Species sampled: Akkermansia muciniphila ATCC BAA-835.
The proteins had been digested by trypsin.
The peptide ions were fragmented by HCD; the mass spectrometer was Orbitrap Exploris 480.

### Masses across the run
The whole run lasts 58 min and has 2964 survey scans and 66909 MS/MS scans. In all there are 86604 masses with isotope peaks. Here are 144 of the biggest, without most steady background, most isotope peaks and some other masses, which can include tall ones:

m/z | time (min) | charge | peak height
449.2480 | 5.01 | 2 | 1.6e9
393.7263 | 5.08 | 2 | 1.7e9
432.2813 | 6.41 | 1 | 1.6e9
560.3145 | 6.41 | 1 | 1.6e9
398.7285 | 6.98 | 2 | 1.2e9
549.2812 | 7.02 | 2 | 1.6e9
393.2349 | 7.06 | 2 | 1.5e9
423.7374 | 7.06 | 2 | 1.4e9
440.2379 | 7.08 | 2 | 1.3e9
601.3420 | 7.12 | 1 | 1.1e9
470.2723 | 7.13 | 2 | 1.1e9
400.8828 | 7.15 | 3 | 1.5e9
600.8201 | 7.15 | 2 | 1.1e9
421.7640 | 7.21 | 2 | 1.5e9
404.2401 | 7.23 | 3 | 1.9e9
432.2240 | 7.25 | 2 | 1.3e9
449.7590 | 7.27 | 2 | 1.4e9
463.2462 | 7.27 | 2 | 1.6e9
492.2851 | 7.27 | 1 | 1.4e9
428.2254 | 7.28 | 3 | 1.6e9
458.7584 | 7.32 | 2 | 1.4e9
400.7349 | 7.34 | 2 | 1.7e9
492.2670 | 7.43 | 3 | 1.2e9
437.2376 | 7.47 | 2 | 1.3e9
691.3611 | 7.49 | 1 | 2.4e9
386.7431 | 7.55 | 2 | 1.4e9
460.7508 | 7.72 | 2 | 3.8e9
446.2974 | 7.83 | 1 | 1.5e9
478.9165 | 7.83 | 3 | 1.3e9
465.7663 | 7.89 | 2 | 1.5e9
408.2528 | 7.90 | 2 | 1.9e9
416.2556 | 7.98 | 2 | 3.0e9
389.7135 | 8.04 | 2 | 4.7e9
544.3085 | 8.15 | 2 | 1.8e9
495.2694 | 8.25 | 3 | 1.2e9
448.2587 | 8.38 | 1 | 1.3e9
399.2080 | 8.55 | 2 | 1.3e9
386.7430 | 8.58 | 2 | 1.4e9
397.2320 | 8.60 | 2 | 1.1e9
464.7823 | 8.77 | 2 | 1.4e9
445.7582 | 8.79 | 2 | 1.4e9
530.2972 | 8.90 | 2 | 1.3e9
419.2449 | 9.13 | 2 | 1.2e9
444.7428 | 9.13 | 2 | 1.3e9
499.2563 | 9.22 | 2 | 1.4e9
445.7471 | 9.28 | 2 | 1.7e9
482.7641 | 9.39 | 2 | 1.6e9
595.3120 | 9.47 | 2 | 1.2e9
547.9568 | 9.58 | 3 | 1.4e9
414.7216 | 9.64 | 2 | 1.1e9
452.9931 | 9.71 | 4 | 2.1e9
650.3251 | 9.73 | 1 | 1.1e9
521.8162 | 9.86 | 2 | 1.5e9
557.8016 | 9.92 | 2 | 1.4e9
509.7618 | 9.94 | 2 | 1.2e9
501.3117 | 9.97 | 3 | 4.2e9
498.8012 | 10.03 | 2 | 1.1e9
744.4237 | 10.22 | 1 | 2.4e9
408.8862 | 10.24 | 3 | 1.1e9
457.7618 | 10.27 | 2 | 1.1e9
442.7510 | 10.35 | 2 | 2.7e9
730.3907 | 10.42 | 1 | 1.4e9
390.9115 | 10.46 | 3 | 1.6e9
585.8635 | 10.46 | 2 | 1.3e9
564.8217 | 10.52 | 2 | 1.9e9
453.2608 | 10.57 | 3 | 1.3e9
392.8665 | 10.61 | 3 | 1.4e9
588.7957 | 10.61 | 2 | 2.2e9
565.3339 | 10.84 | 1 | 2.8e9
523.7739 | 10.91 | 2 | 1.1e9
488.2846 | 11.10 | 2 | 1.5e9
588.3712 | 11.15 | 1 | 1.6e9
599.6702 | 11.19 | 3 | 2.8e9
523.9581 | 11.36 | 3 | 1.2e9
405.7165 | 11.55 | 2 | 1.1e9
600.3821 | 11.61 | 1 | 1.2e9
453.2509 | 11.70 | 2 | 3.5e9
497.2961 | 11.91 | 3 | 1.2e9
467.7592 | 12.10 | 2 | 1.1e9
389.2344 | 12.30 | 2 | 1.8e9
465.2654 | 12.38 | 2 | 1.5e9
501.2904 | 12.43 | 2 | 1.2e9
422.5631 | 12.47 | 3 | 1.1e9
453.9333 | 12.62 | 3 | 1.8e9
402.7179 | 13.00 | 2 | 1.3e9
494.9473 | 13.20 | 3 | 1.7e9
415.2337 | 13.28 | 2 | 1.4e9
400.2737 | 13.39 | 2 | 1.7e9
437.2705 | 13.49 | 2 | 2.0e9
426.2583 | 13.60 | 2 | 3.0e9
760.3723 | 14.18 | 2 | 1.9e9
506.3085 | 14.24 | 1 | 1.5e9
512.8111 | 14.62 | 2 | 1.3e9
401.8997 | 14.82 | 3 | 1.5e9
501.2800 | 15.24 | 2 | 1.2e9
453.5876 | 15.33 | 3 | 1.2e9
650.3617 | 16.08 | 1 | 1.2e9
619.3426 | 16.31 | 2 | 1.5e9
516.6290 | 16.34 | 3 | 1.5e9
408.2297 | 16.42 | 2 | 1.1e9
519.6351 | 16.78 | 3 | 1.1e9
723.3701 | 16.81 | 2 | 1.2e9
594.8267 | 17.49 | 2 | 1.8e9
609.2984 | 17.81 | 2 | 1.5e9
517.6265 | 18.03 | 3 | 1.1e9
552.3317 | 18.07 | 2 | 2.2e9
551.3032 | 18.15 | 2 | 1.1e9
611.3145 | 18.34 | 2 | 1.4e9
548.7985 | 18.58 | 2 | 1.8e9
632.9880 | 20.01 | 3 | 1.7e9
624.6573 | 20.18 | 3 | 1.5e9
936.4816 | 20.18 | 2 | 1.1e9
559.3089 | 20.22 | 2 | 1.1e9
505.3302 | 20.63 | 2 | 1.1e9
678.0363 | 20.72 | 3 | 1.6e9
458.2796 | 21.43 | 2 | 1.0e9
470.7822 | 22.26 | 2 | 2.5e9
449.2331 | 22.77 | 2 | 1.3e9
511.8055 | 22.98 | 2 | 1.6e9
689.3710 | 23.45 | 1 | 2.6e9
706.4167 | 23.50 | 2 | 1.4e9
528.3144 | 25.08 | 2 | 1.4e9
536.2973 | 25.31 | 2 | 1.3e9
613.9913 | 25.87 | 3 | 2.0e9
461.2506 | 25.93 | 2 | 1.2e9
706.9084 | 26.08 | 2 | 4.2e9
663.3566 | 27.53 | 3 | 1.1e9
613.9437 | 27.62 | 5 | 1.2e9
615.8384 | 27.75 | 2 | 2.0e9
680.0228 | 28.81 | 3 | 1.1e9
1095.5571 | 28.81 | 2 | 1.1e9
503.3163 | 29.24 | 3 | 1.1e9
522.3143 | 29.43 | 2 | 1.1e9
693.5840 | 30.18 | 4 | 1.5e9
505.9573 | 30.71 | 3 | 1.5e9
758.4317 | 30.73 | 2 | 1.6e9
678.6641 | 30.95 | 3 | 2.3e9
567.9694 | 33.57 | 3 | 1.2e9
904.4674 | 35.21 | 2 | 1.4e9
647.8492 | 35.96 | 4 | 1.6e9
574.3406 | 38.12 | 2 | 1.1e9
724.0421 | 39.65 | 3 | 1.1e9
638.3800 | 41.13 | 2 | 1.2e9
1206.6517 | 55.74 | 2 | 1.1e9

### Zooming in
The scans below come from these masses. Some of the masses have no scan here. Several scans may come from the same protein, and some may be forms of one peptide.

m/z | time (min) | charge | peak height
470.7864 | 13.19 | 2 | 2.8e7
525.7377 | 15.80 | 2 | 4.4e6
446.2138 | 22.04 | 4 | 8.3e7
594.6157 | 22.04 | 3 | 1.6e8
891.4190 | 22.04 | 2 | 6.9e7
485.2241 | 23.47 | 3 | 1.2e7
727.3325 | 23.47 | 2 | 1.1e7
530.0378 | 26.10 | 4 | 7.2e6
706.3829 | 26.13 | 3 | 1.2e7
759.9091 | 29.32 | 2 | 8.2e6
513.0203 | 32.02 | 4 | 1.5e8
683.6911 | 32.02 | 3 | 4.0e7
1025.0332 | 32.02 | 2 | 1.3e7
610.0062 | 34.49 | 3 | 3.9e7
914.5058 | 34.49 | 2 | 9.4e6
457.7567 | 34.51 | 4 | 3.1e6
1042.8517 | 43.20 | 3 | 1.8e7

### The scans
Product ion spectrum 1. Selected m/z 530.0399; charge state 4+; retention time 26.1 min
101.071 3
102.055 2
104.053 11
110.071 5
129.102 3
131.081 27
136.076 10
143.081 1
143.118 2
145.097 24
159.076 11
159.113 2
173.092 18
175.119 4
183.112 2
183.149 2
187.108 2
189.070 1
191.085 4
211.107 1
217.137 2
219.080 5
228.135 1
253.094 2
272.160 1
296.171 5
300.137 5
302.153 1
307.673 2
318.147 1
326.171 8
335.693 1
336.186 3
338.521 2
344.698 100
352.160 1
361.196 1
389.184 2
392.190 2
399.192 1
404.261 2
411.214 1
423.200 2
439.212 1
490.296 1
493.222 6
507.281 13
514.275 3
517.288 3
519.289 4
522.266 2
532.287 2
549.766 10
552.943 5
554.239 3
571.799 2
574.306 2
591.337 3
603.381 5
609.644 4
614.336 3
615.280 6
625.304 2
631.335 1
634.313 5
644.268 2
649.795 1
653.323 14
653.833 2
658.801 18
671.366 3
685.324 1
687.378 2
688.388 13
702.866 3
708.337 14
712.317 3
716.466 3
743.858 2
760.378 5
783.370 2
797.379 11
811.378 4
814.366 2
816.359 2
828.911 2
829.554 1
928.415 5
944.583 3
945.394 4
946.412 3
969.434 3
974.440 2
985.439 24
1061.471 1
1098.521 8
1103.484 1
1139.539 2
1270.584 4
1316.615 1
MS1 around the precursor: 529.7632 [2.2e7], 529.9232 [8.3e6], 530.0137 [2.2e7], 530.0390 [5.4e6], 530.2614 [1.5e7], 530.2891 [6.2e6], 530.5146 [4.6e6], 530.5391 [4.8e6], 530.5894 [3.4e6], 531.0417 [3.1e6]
Interpretation: LNSAGRDPGAAYDLLIQSKK
How sure: 90%
Next best: nothing close
Protein: Uncharacterized protein (Amuc_1910, B2UNK8)
Peak identities: imm Q at 101.071, y1-H2O at 129.102, imm Y at 136.076, b2-NH3 at 211.107, b2 at 228.135, y4 at 490.296, y5 at 603.381, y6 at 716.466, y7 at 829.554, y8 at 944.583, b13-H2O at 1270.584
Probably mixed in: TAVSMLGMYDDRTK, 3+, precursor 529.92. Ions: b2 at 173.092, b3 at 272.160, y3 at 404.261, y4 at 519.289, y5 at 634.313, y6 at 797.379, y7 at 928.415, y8 at 985.439, y9 at 1098.521

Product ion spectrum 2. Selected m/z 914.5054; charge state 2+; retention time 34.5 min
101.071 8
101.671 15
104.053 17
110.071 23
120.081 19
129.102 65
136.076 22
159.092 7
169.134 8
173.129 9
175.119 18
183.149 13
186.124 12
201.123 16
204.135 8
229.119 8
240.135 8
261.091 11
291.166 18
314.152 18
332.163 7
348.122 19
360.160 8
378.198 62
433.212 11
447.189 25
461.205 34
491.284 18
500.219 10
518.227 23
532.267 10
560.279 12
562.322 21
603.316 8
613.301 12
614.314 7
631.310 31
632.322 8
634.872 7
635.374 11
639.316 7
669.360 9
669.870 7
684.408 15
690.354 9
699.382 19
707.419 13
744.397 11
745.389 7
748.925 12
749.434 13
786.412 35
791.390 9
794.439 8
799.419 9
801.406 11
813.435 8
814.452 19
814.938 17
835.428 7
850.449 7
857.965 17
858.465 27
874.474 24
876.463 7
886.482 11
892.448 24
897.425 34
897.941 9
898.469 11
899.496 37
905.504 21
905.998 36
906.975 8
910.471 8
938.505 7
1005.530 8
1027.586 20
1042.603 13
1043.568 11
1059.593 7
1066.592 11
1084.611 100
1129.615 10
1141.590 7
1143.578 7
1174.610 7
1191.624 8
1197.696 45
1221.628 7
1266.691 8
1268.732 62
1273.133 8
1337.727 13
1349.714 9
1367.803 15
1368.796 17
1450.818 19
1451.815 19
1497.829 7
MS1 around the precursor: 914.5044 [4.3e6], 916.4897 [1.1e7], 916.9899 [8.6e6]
Interpretation: ISMEVALGKISHAISSGK
How sure: 99%
Next best: nothing close
Protein: Uncharacterized protein (Amuc_1910, B2UNK8)
Peak identities: imm M at 104.053, imm H at 110.071, y1-H2O at 129.102, a2 at 173.129, y2-H2O at 186.124, b2 at 201.123, y2 at 204.135, internal-EV at 229.119, internal-ME at 261.091, y3 at 291.166, b3-H2O at 314.152, b3 at 332.163, internal-SME at 348.122, internal-MEV at 360.160, y4 at 378.198, a4 at 433.212, internal-SMEV at 447.189, b4 at 461.205, y5 at 491.284, b5 at 560.279, y6 at 562.322, a6 at 603.316, b6-H2O at 613.301, b6 at 631.310, y13(2+) at 634.872, y13(2+) M+1 at 635.374, b13(2+) at 669.360, y14(2+) at 684.408, y7 at 699.382, b7 at 744.397, y15(2+) at 748.925, y15(2+) M+1 at 749.434, y8 at 786.412, b8 at 801.406, y16(2+) at 814.452, y17(2+) at 857.965, y17(2+) M+1 at 858.465, y9 at 899.496, p-H2O(2+) at 905.504, p-NH3(2+) at 905.998, y10 at 1027.586, b10 at 1042.603, y11-H2O at 1066.592, y11 at 1084.611, b11 at 1129.615, y12 at 1197.696, b12 at 1266.691, y13 at 1268.732, b13 at 1337.727, y14 at 1367.803, y14 M+1 at 1368.796, b14 at 1450.818, b14 M+1 at 1451.815

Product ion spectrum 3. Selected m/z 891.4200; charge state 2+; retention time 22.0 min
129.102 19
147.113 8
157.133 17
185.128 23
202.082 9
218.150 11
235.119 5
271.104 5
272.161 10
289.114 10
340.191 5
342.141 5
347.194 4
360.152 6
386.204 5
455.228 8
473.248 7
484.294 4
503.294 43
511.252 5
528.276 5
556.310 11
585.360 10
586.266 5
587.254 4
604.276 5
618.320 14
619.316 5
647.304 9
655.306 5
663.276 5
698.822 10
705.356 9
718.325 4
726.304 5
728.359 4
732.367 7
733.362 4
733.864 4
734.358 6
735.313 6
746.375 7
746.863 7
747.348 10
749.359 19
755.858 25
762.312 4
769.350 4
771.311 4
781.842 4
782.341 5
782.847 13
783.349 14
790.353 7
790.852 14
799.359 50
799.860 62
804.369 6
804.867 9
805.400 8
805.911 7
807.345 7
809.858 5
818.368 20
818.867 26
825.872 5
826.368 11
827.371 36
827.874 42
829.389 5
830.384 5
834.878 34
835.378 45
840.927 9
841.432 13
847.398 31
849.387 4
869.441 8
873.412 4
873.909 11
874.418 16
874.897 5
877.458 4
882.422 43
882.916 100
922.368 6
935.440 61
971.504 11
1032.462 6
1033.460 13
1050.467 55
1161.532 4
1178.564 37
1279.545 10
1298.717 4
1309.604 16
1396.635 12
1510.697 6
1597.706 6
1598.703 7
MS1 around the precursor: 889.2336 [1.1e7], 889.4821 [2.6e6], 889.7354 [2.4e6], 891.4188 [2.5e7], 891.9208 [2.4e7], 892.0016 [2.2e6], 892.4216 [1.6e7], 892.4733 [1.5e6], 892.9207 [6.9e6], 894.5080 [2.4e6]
Interpretation: IASNSMKDWMDREAK
How sure: 99%
Next best: nothing close
Protein: Uncharacterized protein (Amuc_1910, B2UNK8)
Peak identities: y1-H2O at 129.102, y1 at 147.113, a2 at 157.133, b2 at 185.128, internal-SN at 202.082, y2 at 218.150, internal-SNS-H2O at 271.104, b3 at 272.161, internal-SNS at 289.114, y3 at 347.194, internal-ASNS at 360.152, b4 at 386.204, b5-H2O at 455.228, y4 at 503.294, b6-H2O at 586.266, b6-NH3 at 587.254, b6 at 604.276, y5 at 618.320, y10(2+) at 655.306, y11(2+) at 698.822, b12(2+) at 718.325, b7 at 732.367, y6 at 749.359, b13(2+) at 782.847, b13(2+) M+1 at 783.349, y13-H2O(2+) at 790.353, y13-NH3(2+) at 790.852, y13(2+) at 799.359, y13(2+) M+1 at 799.860, b14-NH3(2+) at 809.858, b14(2+) at 818.368, b14(2+) M+1 at 818.867, y14-H2O(2+) at 825.872, y14-NH3(2+) at 826.368, b8-H2O at 829.389, y14(2+) at 834.878, y14(2+) M+1 at 835.378, b8 at 847.398, p-H2O(2+) at 882.422, y7 at 935.440, y8-H2O at 1032.462, y8 at 1050.467, y9-NH3 at 1161.532, y9 at 1178.564, b11 at 1279.545, y10 at 1309.604, y11 at 1396.635, y13 at 1597.706, y13 M+1 at 1598.703

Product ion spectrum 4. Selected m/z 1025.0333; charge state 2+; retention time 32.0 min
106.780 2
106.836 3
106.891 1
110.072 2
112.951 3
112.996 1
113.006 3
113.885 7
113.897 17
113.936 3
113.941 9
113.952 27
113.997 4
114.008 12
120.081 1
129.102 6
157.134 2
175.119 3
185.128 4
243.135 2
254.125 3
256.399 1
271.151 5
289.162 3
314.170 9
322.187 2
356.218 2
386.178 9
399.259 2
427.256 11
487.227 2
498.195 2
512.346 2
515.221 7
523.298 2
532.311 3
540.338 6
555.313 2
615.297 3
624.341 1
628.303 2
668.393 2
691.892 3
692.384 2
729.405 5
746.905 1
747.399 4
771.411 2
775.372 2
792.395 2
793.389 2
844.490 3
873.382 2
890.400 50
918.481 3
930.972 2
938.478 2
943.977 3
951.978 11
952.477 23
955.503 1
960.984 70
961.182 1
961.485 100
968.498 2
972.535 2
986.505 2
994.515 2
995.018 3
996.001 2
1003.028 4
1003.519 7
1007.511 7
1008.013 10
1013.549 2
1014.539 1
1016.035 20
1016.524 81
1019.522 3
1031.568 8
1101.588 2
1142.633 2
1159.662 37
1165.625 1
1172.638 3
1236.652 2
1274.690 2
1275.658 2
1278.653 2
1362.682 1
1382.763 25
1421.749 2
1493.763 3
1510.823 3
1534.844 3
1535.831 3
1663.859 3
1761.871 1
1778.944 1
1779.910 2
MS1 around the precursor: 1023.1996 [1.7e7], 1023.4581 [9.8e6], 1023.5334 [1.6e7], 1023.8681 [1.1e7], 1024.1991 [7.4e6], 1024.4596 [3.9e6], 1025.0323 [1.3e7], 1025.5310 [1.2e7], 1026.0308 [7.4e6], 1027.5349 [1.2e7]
Interpretation: NRDEIFDKLFFTGYRK
How sure: 99%
Next best: nothing close
Protein: Uncharacterized protein (Amuc_1910, B2UNK8)
Peak identities: imm F at 120.081, y1-H2O at 129.102, b2-NH3 at 254.125, b2 at 271.151, b3 at 386.178, a4 at 487.227, b4-NH3 at 498.195, b4 at 515.221, y4 at 523.298, y5 at 624.341, b5 at 628.303, y6 at 771.411, b6 at 775.372, b13(2+) at 792.395, b7 at 890.400, y7 at 918.481, b15(2+) at 951.978, b15(2+) M+1 at 952.477, y8-H2O at 1013.549, y8-NH3 at 1014.539, p-NH3(2+) at 1016.524, y8 at 1031.568, y9-NH3 at 1142.633, y9 at 1159.662, y10 at 1274.690, b10 at 1278.653, y11 at 1421.749, y12 at 1534.844, y14-NH3 at 1761.871

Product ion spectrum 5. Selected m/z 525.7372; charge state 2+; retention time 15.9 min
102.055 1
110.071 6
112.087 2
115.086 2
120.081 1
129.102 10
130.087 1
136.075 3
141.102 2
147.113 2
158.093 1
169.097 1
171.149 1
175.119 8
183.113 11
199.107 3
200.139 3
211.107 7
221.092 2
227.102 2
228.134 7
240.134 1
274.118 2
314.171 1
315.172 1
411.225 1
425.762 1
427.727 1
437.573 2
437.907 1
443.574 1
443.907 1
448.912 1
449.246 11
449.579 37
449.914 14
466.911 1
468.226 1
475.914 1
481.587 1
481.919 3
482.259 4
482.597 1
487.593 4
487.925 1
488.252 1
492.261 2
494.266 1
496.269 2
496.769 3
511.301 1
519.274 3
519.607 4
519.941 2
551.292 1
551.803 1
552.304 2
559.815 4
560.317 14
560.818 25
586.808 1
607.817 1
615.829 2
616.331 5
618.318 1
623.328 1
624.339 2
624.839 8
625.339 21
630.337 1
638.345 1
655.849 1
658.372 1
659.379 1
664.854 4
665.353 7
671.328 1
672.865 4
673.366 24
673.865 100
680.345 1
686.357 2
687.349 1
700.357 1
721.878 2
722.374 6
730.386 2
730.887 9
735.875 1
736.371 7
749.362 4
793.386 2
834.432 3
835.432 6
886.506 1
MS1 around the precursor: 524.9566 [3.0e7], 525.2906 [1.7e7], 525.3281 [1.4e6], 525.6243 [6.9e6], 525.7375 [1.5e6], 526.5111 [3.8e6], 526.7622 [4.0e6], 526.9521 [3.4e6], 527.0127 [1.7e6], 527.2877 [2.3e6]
Compared with scan 3, this peptide measures about 731.37 Da lighter. The peaks in common include that scan's y1, y5 and y6.
Interpretation: DWMDREAK
How sure: 90%
Next best: nothing close
Protein: Uncharacterized protein (Amuc_1910, B2UNK8)
Peak identities: imm E at 102.055, imm R-NH3 at 112.087, y1-H2O at 129.102, y1-NH3 at 130.087, y1 at 147.113, y2-H2O at 200.139, a2 at 274.118, y7(2+) at 468.226, y5 at 618.318, y6 at 749.362

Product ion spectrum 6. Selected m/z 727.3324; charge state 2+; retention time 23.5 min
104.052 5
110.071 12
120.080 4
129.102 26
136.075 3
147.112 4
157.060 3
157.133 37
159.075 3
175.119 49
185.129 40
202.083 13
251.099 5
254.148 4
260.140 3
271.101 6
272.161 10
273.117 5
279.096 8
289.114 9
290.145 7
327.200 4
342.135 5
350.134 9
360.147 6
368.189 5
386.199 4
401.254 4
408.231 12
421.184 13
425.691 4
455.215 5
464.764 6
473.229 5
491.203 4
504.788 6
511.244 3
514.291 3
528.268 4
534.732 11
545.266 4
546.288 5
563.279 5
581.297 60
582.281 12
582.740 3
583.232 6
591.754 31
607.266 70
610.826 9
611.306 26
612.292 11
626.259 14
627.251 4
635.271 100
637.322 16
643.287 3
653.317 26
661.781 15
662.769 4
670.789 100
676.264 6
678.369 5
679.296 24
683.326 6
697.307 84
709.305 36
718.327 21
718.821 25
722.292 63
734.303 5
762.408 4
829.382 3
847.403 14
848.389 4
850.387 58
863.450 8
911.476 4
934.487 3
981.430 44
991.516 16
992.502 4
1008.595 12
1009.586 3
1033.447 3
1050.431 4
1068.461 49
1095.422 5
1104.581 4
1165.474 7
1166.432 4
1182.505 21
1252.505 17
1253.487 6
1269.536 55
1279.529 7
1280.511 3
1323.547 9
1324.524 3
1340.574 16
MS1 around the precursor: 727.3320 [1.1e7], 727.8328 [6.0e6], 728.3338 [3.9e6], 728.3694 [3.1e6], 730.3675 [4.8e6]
Relative to scan 3, this peptide measures about 328.18 Da lighter. Recurring here: that scan's b2, b3, b4 and b8. Moved by the same mass: that scan's y4 to 175.119 (y1 here), y5 to 290.145 (y2 here), y6 to 421.184 (y3 here), y7 to 607.266 (y4 here), y8 to 722.292 (y5 here).
Interpretation: IASNSMKDWMDR
How sure: 99%
Next best: nothing close
Protein: Uncharacterized protein (Amuc_1910, B2UNK8)
Peak identities: imm M at 104.052, a2 at 157.133, internal-AS at 159.075, y1 at 175.119, b2 at 185.129, internal-SN at 202.083, b3-H2O at 254.148, internal-MK at 260.140, internal-SNS-H2O at 271.101, b3 at 272.161, y2-NH3 at 273.117, internal-SNS at 289.114, y2 at 290.145, b4-H2O at 368.189, b4 at 386.199, y3 at 421.184, y8(2+) at 534.732, y9(2+) at 591.754, y4 at 607.266, y10-H2O(2+) at 626.259, y10(2+) at 635.271, y11-H2O(2+) at 661.781, y11(2+) at 670.789, p-H2O(2+) at 718.327, p-NH3(2+) at 718.821, y5 at 722.292, b8-H2O at 829.382, b8 at 847.403, y6 at 850.387, y7 at 981.430, y8 at 1068.461, y9-NH3 at 1165.474, y9 at 1182.505, y10-NH3 at 1252.505, y10 at 1269.536, y11-NH3 at 1323.547, y11 at 1340.574

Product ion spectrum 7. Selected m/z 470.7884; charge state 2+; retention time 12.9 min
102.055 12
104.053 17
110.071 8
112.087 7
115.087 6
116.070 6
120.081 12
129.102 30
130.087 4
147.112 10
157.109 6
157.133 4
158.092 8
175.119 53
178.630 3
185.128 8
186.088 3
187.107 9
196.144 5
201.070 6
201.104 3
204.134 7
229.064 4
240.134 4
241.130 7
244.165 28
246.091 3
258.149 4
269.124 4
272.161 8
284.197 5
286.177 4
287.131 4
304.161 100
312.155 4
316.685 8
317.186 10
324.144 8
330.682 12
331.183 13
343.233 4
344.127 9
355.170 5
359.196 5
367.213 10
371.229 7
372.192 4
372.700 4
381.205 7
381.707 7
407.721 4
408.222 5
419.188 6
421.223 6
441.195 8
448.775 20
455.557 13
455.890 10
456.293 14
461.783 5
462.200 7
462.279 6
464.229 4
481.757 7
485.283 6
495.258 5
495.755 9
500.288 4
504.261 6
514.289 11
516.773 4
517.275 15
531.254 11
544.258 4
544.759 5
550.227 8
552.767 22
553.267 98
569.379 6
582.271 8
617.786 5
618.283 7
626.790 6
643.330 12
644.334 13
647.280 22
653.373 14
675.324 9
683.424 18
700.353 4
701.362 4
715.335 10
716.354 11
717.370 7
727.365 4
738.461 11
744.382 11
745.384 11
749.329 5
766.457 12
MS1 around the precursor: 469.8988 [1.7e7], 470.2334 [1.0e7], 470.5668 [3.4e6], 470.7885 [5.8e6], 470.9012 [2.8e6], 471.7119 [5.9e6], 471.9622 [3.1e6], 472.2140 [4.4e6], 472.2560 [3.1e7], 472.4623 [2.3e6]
Interpretation: TRNLPALR
How sure: 90%
Next best: nothing close
Protein: Uncharacterized protein (Amuc_1910, B2UNK8)
Peak identities: imm R-NH3 at 112.087, y1-H2O at 157.109, y1-NH3 at 158.092, y1 at 175.119, b2-NH3 at 241.130, b3-NH3 at 355.170, y4 at 456.293, p-H2O(2+) at 461.783, p-NH3(2+) at 462.279, b4 at 485.283, y5 at 569.379, b6 at 653.373, y6 at 683.424, a7 at 738.461, b7 at 766.457

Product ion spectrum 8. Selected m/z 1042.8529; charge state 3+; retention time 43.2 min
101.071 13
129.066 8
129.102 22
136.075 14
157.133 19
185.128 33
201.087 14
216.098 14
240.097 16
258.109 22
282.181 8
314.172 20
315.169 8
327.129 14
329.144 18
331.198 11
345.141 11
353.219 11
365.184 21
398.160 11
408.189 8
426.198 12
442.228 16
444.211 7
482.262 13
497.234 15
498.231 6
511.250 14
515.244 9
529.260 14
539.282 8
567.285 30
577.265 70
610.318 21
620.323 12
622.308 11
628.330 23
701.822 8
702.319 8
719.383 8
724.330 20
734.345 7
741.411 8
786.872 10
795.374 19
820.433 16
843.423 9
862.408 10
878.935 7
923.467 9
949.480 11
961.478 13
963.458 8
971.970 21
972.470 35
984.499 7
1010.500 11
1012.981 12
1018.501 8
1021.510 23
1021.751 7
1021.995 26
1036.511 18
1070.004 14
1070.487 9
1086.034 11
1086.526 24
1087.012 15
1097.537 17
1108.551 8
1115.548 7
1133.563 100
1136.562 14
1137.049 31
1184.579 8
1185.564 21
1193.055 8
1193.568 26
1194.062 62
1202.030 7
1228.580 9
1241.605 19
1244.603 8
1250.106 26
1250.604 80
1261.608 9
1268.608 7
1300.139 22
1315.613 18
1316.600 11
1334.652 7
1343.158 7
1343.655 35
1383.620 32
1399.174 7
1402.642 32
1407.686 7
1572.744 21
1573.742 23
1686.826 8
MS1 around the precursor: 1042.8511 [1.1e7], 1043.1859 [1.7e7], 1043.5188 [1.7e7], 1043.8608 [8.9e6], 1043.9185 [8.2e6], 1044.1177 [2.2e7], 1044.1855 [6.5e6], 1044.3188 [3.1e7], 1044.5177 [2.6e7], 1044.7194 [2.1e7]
Interpretation: IAEQSVLNTEVGEALGISSMSSKAFPDSMK
How sure: 99%
Next best: nothing close
Protein: Uncharacterized protein (Amuc_1910, B2UNK8)
Peak identities: imm Q at 101.071, y1-H2O at 129.102, a2 at 157.133, b2 at 185.128, internal-GEA-H2O at 240.097, internal-GEA at 258.109, b3 at 314.172, internal-QSV at 315.169, internal-EQS-H2O at 327.129, internal-AEQ at 329.144, internal-EQS at 345.141, y3 at 365.184, b4 at 442.228, internal-EQSV at 444.211, y9-NH3(2+) at 497.234, b5-H2O at 511.250, b5 at 529.260, y5 at 577.265, b6-H2O at 610.318, b6 at 628.330, y13(2+) at 701.822, y13(2+) M+1 at 702.319, y6 at 724.330, b7 at 741.411, y15(2+) at 786.872, y7 at 795.374, y16(2+) at 843.423, y17(2+) at 878.935, y8 at 923.467, y19-NH3(2+) at 963.458, y19(2+) at 971.970, y19(2+) M+1 at 972.470, y9 at 1010.500, y20-NH3(2+) at 1012.981, y20(2+) at 1021.510, y21(2+) at 1086.034, y10 at 1097.537, y22(2+) at 1136.562, y23-H2O(2+) at 1184.579, y23(2+) at 1193.568, y23(2+) M+1 at 1194.062, y11 at 1228.580, y24-NH3(2+) at 1241.605, y24(2+) at 1250.106, y12 at 1315.613, y26-NH3(2+) at 1334.652, y26(2+) at 1343.158, y13 at 1402.642, y15 at 1572.744, y15 M+1 at 1573.742

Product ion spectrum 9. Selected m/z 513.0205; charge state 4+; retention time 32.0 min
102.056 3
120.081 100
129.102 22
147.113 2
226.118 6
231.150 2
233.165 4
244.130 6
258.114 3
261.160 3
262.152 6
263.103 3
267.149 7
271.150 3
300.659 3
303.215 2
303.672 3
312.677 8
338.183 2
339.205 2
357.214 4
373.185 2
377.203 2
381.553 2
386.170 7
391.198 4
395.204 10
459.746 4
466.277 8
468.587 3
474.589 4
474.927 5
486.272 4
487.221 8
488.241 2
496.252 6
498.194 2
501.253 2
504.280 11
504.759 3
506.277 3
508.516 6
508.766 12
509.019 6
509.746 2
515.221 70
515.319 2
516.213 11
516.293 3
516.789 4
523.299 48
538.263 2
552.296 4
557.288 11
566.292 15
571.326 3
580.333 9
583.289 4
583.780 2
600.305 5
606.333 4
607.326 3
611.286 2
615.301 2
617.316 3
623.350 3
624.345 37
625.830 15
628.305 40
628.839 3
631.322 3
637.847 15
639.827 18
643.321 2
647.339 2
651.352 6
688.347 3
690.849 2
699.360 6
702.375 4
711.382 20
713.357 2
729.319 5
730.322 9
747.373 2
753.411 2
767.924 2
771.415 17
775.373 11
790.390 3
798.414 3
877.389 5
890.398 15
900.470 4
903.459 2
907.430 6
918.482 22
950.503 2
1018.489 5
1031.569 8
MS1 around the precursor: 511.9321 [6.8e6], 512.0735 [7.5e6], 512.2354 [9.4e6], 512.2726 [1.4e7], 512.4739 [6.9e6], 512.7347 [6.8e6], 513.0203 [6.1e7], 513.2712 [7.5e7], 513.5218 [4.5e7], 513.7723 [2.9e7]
Same neutral mass as scan 4, in a different charge state and at about the same time. Recurring here: scan 4's b5, b6, b7, y4, y5, y6, y7 and y8.
Interpretation: NRDEIFDKLFFTGYRK
How sure: 99%
Next best: nothing close
Protein: Uncharacterized protein (Amuc_1910, B2UNK8)
Peak identities: imm E at 102.056, imm F at 120.081, y1-H2O at 129.102, y1 at 147.113, internal-IF-CO at 233.165, internal-DK at 244.130, b4(2+) at 258.114, internal-IF at 261.160, y4(2+) at 262.152, internal-FD at 263.103, b2 at 271.150, y2 at 303.215, y5-H2O(2+) at 303.672, y5(2+) at 312.677, internal-DKL at 357.214, y6-H2O(2+) at 377.203, internal-FDK at 391.198, y7(2+) at 459.746, y3 at 466.277, y11(3+) at 474.589, y11(3+) M+1 at 474.927, b4-NH3 at 498.194, internal-IFDK at 504.280, y4-NH3 at 506.277, p-H2O(4+) at 508.516, p-NH3(4+) at 508.766, p-NH3(4+) M+1 at 509.019, b8(2+) at 509.746, b4 at 515.221, y4 at 523.299, b9-H2O(2+) at 557.288, b9(2+) at 566.292, y9-H2O(2+) at 571.326, y9(2+) at 580.333, y5-H2O at 606.333, y5 at 624.345, b5 at 628.305, y10-H2O(2+) at 628.839, y10(2+) at 637.847, b10(2+) at 639.827, y11-H2O(2+) at 702.375, y11(2+) at 711.382, b11(2+) at 713.357, a6 at 747.373, y6-H2O at 753.411, y12(2+) at 767.924, y6 at 771.415, b6 at 775.373, b7 at 890.398, y7-H2O at 900.470, y7 at 918.482, b8 at 1018.489, y8 at 1031.569

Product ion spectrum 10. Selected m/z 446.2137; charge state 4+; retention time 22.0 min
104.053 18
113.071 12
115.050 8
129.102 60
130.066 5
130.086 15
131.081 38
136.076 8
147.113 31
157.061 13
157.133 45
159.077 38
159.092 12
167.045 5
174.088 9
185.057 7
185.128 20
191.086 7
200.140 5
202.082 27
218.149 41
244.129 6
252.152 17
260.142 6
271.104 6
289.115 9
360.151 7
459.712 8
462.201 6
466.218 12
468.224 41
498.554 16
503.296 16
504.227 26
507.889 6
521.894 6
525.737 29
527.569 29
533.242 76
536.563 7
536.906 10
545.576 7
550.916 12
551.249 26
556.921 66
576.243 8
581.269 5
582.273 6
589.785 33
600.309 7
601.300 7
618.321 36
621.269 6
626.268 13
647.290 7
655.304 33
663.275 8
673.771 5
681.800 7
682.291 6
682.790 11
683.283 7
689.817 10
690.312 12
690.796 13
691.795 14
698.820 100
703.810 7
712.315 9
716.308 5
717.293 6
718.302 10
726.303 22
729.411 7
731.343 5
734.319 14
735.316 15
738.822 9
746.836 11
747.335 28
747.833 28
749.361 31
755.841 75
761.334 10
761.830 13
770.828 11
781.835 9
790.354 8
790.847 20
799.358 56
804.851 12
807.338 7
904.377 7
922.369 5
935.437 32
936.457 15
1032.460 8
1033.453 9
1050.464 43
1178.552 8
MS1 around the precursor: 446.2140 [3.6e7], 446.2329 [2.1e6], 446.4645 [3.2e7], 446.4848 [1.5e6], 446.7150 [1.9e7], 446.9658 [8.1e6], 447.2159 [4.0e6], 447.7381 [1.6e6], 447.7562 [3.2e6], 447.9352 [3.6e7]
The same neutral mass as scan 3, at another charge and at about the same time. Shared peaks include scan 3's y5, y6, y7, y8, y9, y10(2+), y11(2+) and y13(2+).
Interpretation: IASNSMKDWMDREAK
How sure: 99%
Next best: nothing close
Protein: Uncharacterized protein (Amuc_1910, B2UNK8)
Peak identities: imm M at 104.053, y1-H2O at 129.102, y1-NH3 at 130.086, internal-AS-CO at 131.081, y1 at 147.113, a2 at 157.133, internal-AS at 159.077, imm W at 159.092, internal-SN-CO at 174.088, b2 at 185.128, y2-H2O at 200.140, internal-SN at 202.082, y2 at 218.149, internal-KD at 244.129, y4(2+) at 252.152, internal-MK at 260.142, internal-SNS-H2O at 271.104, internal-SNS at 289.115, internal-ASNS at 360.151, y7-NH3(2+) at 459.712, internal-SMKD at 462.201, y11(3+) at 466.218, y7(2+) at 468.224, y4 at 503.296, y12(3+) at 504.227, y8(2+) at 525.737, y13(3+) at 533.242, y14(3+) at 556.921, y9-NH3(2+) at 581.269, y9(2+) at 589.785, y5-H2O at 600.309, y5 at 618.321, y10(2+) at 655.304, y11-H2O(2+) at 689.817, y11-NH3(2+) at 690.312, y11(2+) at 698.820, y6-H2O at 731.343, y12-H2O(2+) at 746.836, y12-NH3(2+) at 747.335, y12-NH3(2+) M+1 at 747.833, y6 at 749.361, y12(2+) at 755.841, y13-H2O(2+) at 790.354, y13-NH3(2+) at 790.847, y13(2+) at 799.358, y7 at 935.437, y8-H2O at 1032.460, y8 at 1050.464, y9 at 1178.552

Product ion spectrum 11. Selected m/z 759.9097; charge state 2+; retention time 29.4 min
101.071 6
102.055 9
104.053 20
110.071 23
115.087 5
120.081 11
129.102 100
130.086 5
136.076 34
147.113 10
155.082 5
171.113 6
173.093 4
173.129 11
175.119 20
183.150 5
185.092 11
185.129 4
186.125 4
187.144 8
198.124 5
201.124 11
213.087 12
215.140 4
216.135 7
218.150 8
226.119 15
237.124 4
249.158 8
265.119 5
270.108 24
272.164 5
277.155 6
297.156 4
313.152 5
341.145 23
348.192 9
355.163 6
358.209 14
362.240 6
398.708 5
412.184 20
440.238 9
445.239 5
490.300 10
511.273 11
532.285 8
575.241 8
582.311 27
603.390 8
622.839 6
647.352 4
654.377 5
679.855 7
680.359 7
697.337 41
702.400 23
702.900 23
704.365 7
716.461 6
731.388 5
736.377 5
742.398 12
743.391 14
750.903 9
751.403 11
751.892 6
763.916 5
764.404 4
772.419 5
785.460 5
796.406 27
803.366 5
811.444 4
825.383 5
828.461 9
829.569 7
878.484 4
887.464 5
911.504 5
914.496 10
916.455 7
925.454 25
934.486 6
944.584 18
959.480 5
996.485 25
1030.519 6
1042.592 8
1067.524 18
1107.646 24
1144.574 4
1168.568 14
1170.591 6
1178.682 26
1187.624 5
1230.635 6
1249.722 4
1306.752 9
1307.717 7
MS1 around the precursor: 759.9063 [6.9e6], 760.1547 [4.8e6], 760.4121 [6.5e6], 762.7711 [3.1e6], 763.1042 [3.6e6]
Relative to scan 1, this peptide measures about 598.33 Da lighter. The peaks in common include scan 1's y4, y5, y6 and y8.
Interpretation: DPGAAYDLLIQSKK
How sure: 99%
Next best: nothing close
Protein: Uncharacterized protein (Amuc_1910, B2UNK8)
Peak identities: imm Q at 101.071, y1-H2O at 129.102, y1-NH3 at 130.086, imm Y at 136.076, y1 at 147.113, a2 at 185.092, b2 at 213.087, internal-PGA at 226.119, b3 at 270.108, internal-PGAA at 297.156, a4 at 313.152, b4 at 341.145, y3 at 362.240, b5 at 412.184, y4 at 490.300, b6 at 575.241, y5 at 603.390, y13(2+) at 702.400, y13(2+) M+1 at 702.900, y6 at 716.461, p-H2O(2+) at 750.903, p-NH3(2+) at 751.403, b8 at 803.366, b9 at 916.455, y8 at 944.584, y9 at 1107.646, y10 at 1178.682, y11 at 1249.722, y12 at 1306.752

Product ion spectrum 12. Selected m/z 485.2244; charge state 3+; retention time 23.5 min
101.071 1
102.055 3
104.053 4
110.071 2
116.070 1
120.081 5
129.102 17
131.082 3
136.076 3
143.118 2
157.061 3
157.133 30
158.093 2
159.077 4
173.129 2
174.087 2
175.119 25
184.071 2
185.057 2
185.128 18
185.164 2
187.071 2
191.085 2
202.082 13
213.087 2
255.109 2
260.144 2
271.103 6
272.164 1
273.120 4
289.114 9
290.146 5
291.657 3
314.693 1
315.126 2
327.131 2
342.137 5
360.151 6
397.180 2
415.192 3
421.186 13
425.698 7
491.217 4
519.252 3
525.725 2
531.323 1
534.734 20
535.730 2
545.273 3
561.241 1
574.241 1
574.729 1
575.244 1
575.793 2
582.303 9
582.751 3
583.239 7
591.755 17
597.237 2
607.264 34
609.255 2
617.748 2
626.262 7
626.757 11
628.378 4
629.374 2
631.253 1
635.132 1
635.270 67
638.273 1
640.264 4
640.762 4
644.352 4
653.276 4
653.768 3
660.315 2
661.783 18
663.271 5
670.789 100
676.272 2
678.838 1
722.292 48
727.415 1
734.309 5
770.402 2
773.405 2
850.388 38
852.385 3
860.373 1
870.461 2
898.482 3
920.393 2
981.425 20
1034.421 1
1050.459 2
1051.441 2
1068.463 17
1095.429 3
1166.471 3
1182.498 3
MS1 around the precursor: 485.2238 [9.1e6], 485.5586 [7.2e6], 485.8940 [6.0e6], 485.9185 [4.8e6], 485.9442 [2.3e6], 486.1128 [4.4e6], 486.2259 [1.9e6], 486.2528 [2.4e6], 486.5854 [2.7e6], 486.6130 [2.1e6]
Same neutral mass as scan 6, at another charge and at about the same time. Shared peaks include scan 6's y6, y7, y8, y8(2+), y9, y9(2+), y10(2+) and y11(2+).
Interpretation: IASNSMKDWMDR
How sure: 99%
Next best: nothing close
Protein: Uncharacterized protein (Amuc_1910, B2UNK8)
Peak identities: imm M at 104.053, internal-AS-CO at 131.082, a2 at 157.133, y1-NH3 at 158.093, internal-AS at 159.077, internal-SN-CO at 174.087, y1 at 175.119, internal-SN-H2O at 184.071, b2 at 185.128, internal-SN at 202.082, internal-MK at 260.144, internal-SNS-H2O at 271.103, b3 at 272.164, y2-NH3 at 273.120, internal-SNS at 289.114, y2 at 290.146, internal-ASNS at 360.151, b8-H2O(2+) at 415.192, y3 at 421.186, y6(2+) at 425.698, y7(2+) at 491.217, y8-H2O(2+) at 525.725, y8(2+) at 534.734, y9-NH3(2+) at 583.239, y9(2+) at 591.755, y4 at 607.264, y10-H2O(2+) at 626.262, y10-NH3(2+) at 626.757, y10(2+) at 635.270, y11-H2O(2+) at 661.783, y11(2+) at 670.789, y5 at 722.292, y6 at 850.388, y7 at 981.425, y8-H2O at 1050.459, y8-NH3 at 1051.441, y8 at 1068.463, y9 at 1182.498

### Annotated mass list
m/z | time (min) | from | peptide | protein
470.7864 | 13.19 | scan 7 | TRNLPALR | Uncharacterized protein (B2UNK8)
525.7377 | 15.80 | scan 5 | DWMDREAK | Uncharacterized protein (B2UNK8)
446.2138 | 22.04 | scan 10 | IASNSMKDWMDREAK | Uncharacterized protein (B2UNK8)
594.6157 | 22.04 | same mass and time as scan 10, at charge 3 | IASNSMKDWMDREAK | Uncharacterized protein (B2UNK8)
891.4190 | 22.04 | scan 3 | IASNSMKDWMDREAK | Uncharacterized protein (B2UNK8)
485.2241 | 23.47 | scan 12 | IASNSMKDWMDR | Uncharacterized protein (B2UNK8)
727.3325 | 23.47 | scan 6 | IASNSMKDWMDR | Uncharacterized protein (B2UNK8)
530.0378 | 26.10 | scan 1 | LNSAGRDPGAAYDLLIQSKK | Uncharacterized protein (B2UNK8)
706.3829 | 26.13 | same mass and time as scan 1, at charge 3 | LNSAGRDPGAAYDLLIQSKK | Uncharacterized protein (B2UNK8)
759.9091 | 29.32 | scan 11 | DPGAAYDLLIQSKK | Uncharacterized protein (B2UNK8)
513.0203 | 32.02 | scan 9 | NRDEIFDKLFFTGYRK | Uncharacterized protein (B2UNK8)
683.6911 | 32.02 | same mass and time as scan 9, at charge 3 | NRDEIFDKLFFTGYRK | Uncharacterized protein (B2UNK8)
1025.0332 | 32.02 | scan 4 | NRDEIFDKLFFTGYRK | Uncharacterized protein (B2UNK8)
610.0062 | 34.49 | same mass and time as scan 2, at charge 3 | ISMEVALGKISHAISSGK | Uncharacterized protein (B2UNK8)
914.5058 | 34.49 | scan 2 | ISMEVALGKISHAISSGK | Uncharacterized protein (B2UNK8)
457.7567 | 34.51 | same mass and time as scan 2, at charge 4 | ISMEVALGKISHAISSGK | Uncharacterized protein (B2UNK8)
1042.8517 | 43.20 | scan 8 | IAEQSVLNTEVGEALGISSMSSKAFPDSMK | Uncharacterized protein (B2UNK8)

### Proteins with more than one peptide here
- Scans 1, 2, 3, 4, 5, 6, 7, 8, 9, 10, 11 and 12: 9 peptides of Uncharacterized protein (Amuc_1910, B2UNK8). These scans cover residues 58-77, 96-110, 201-254 and 261-278 of its 426 residues.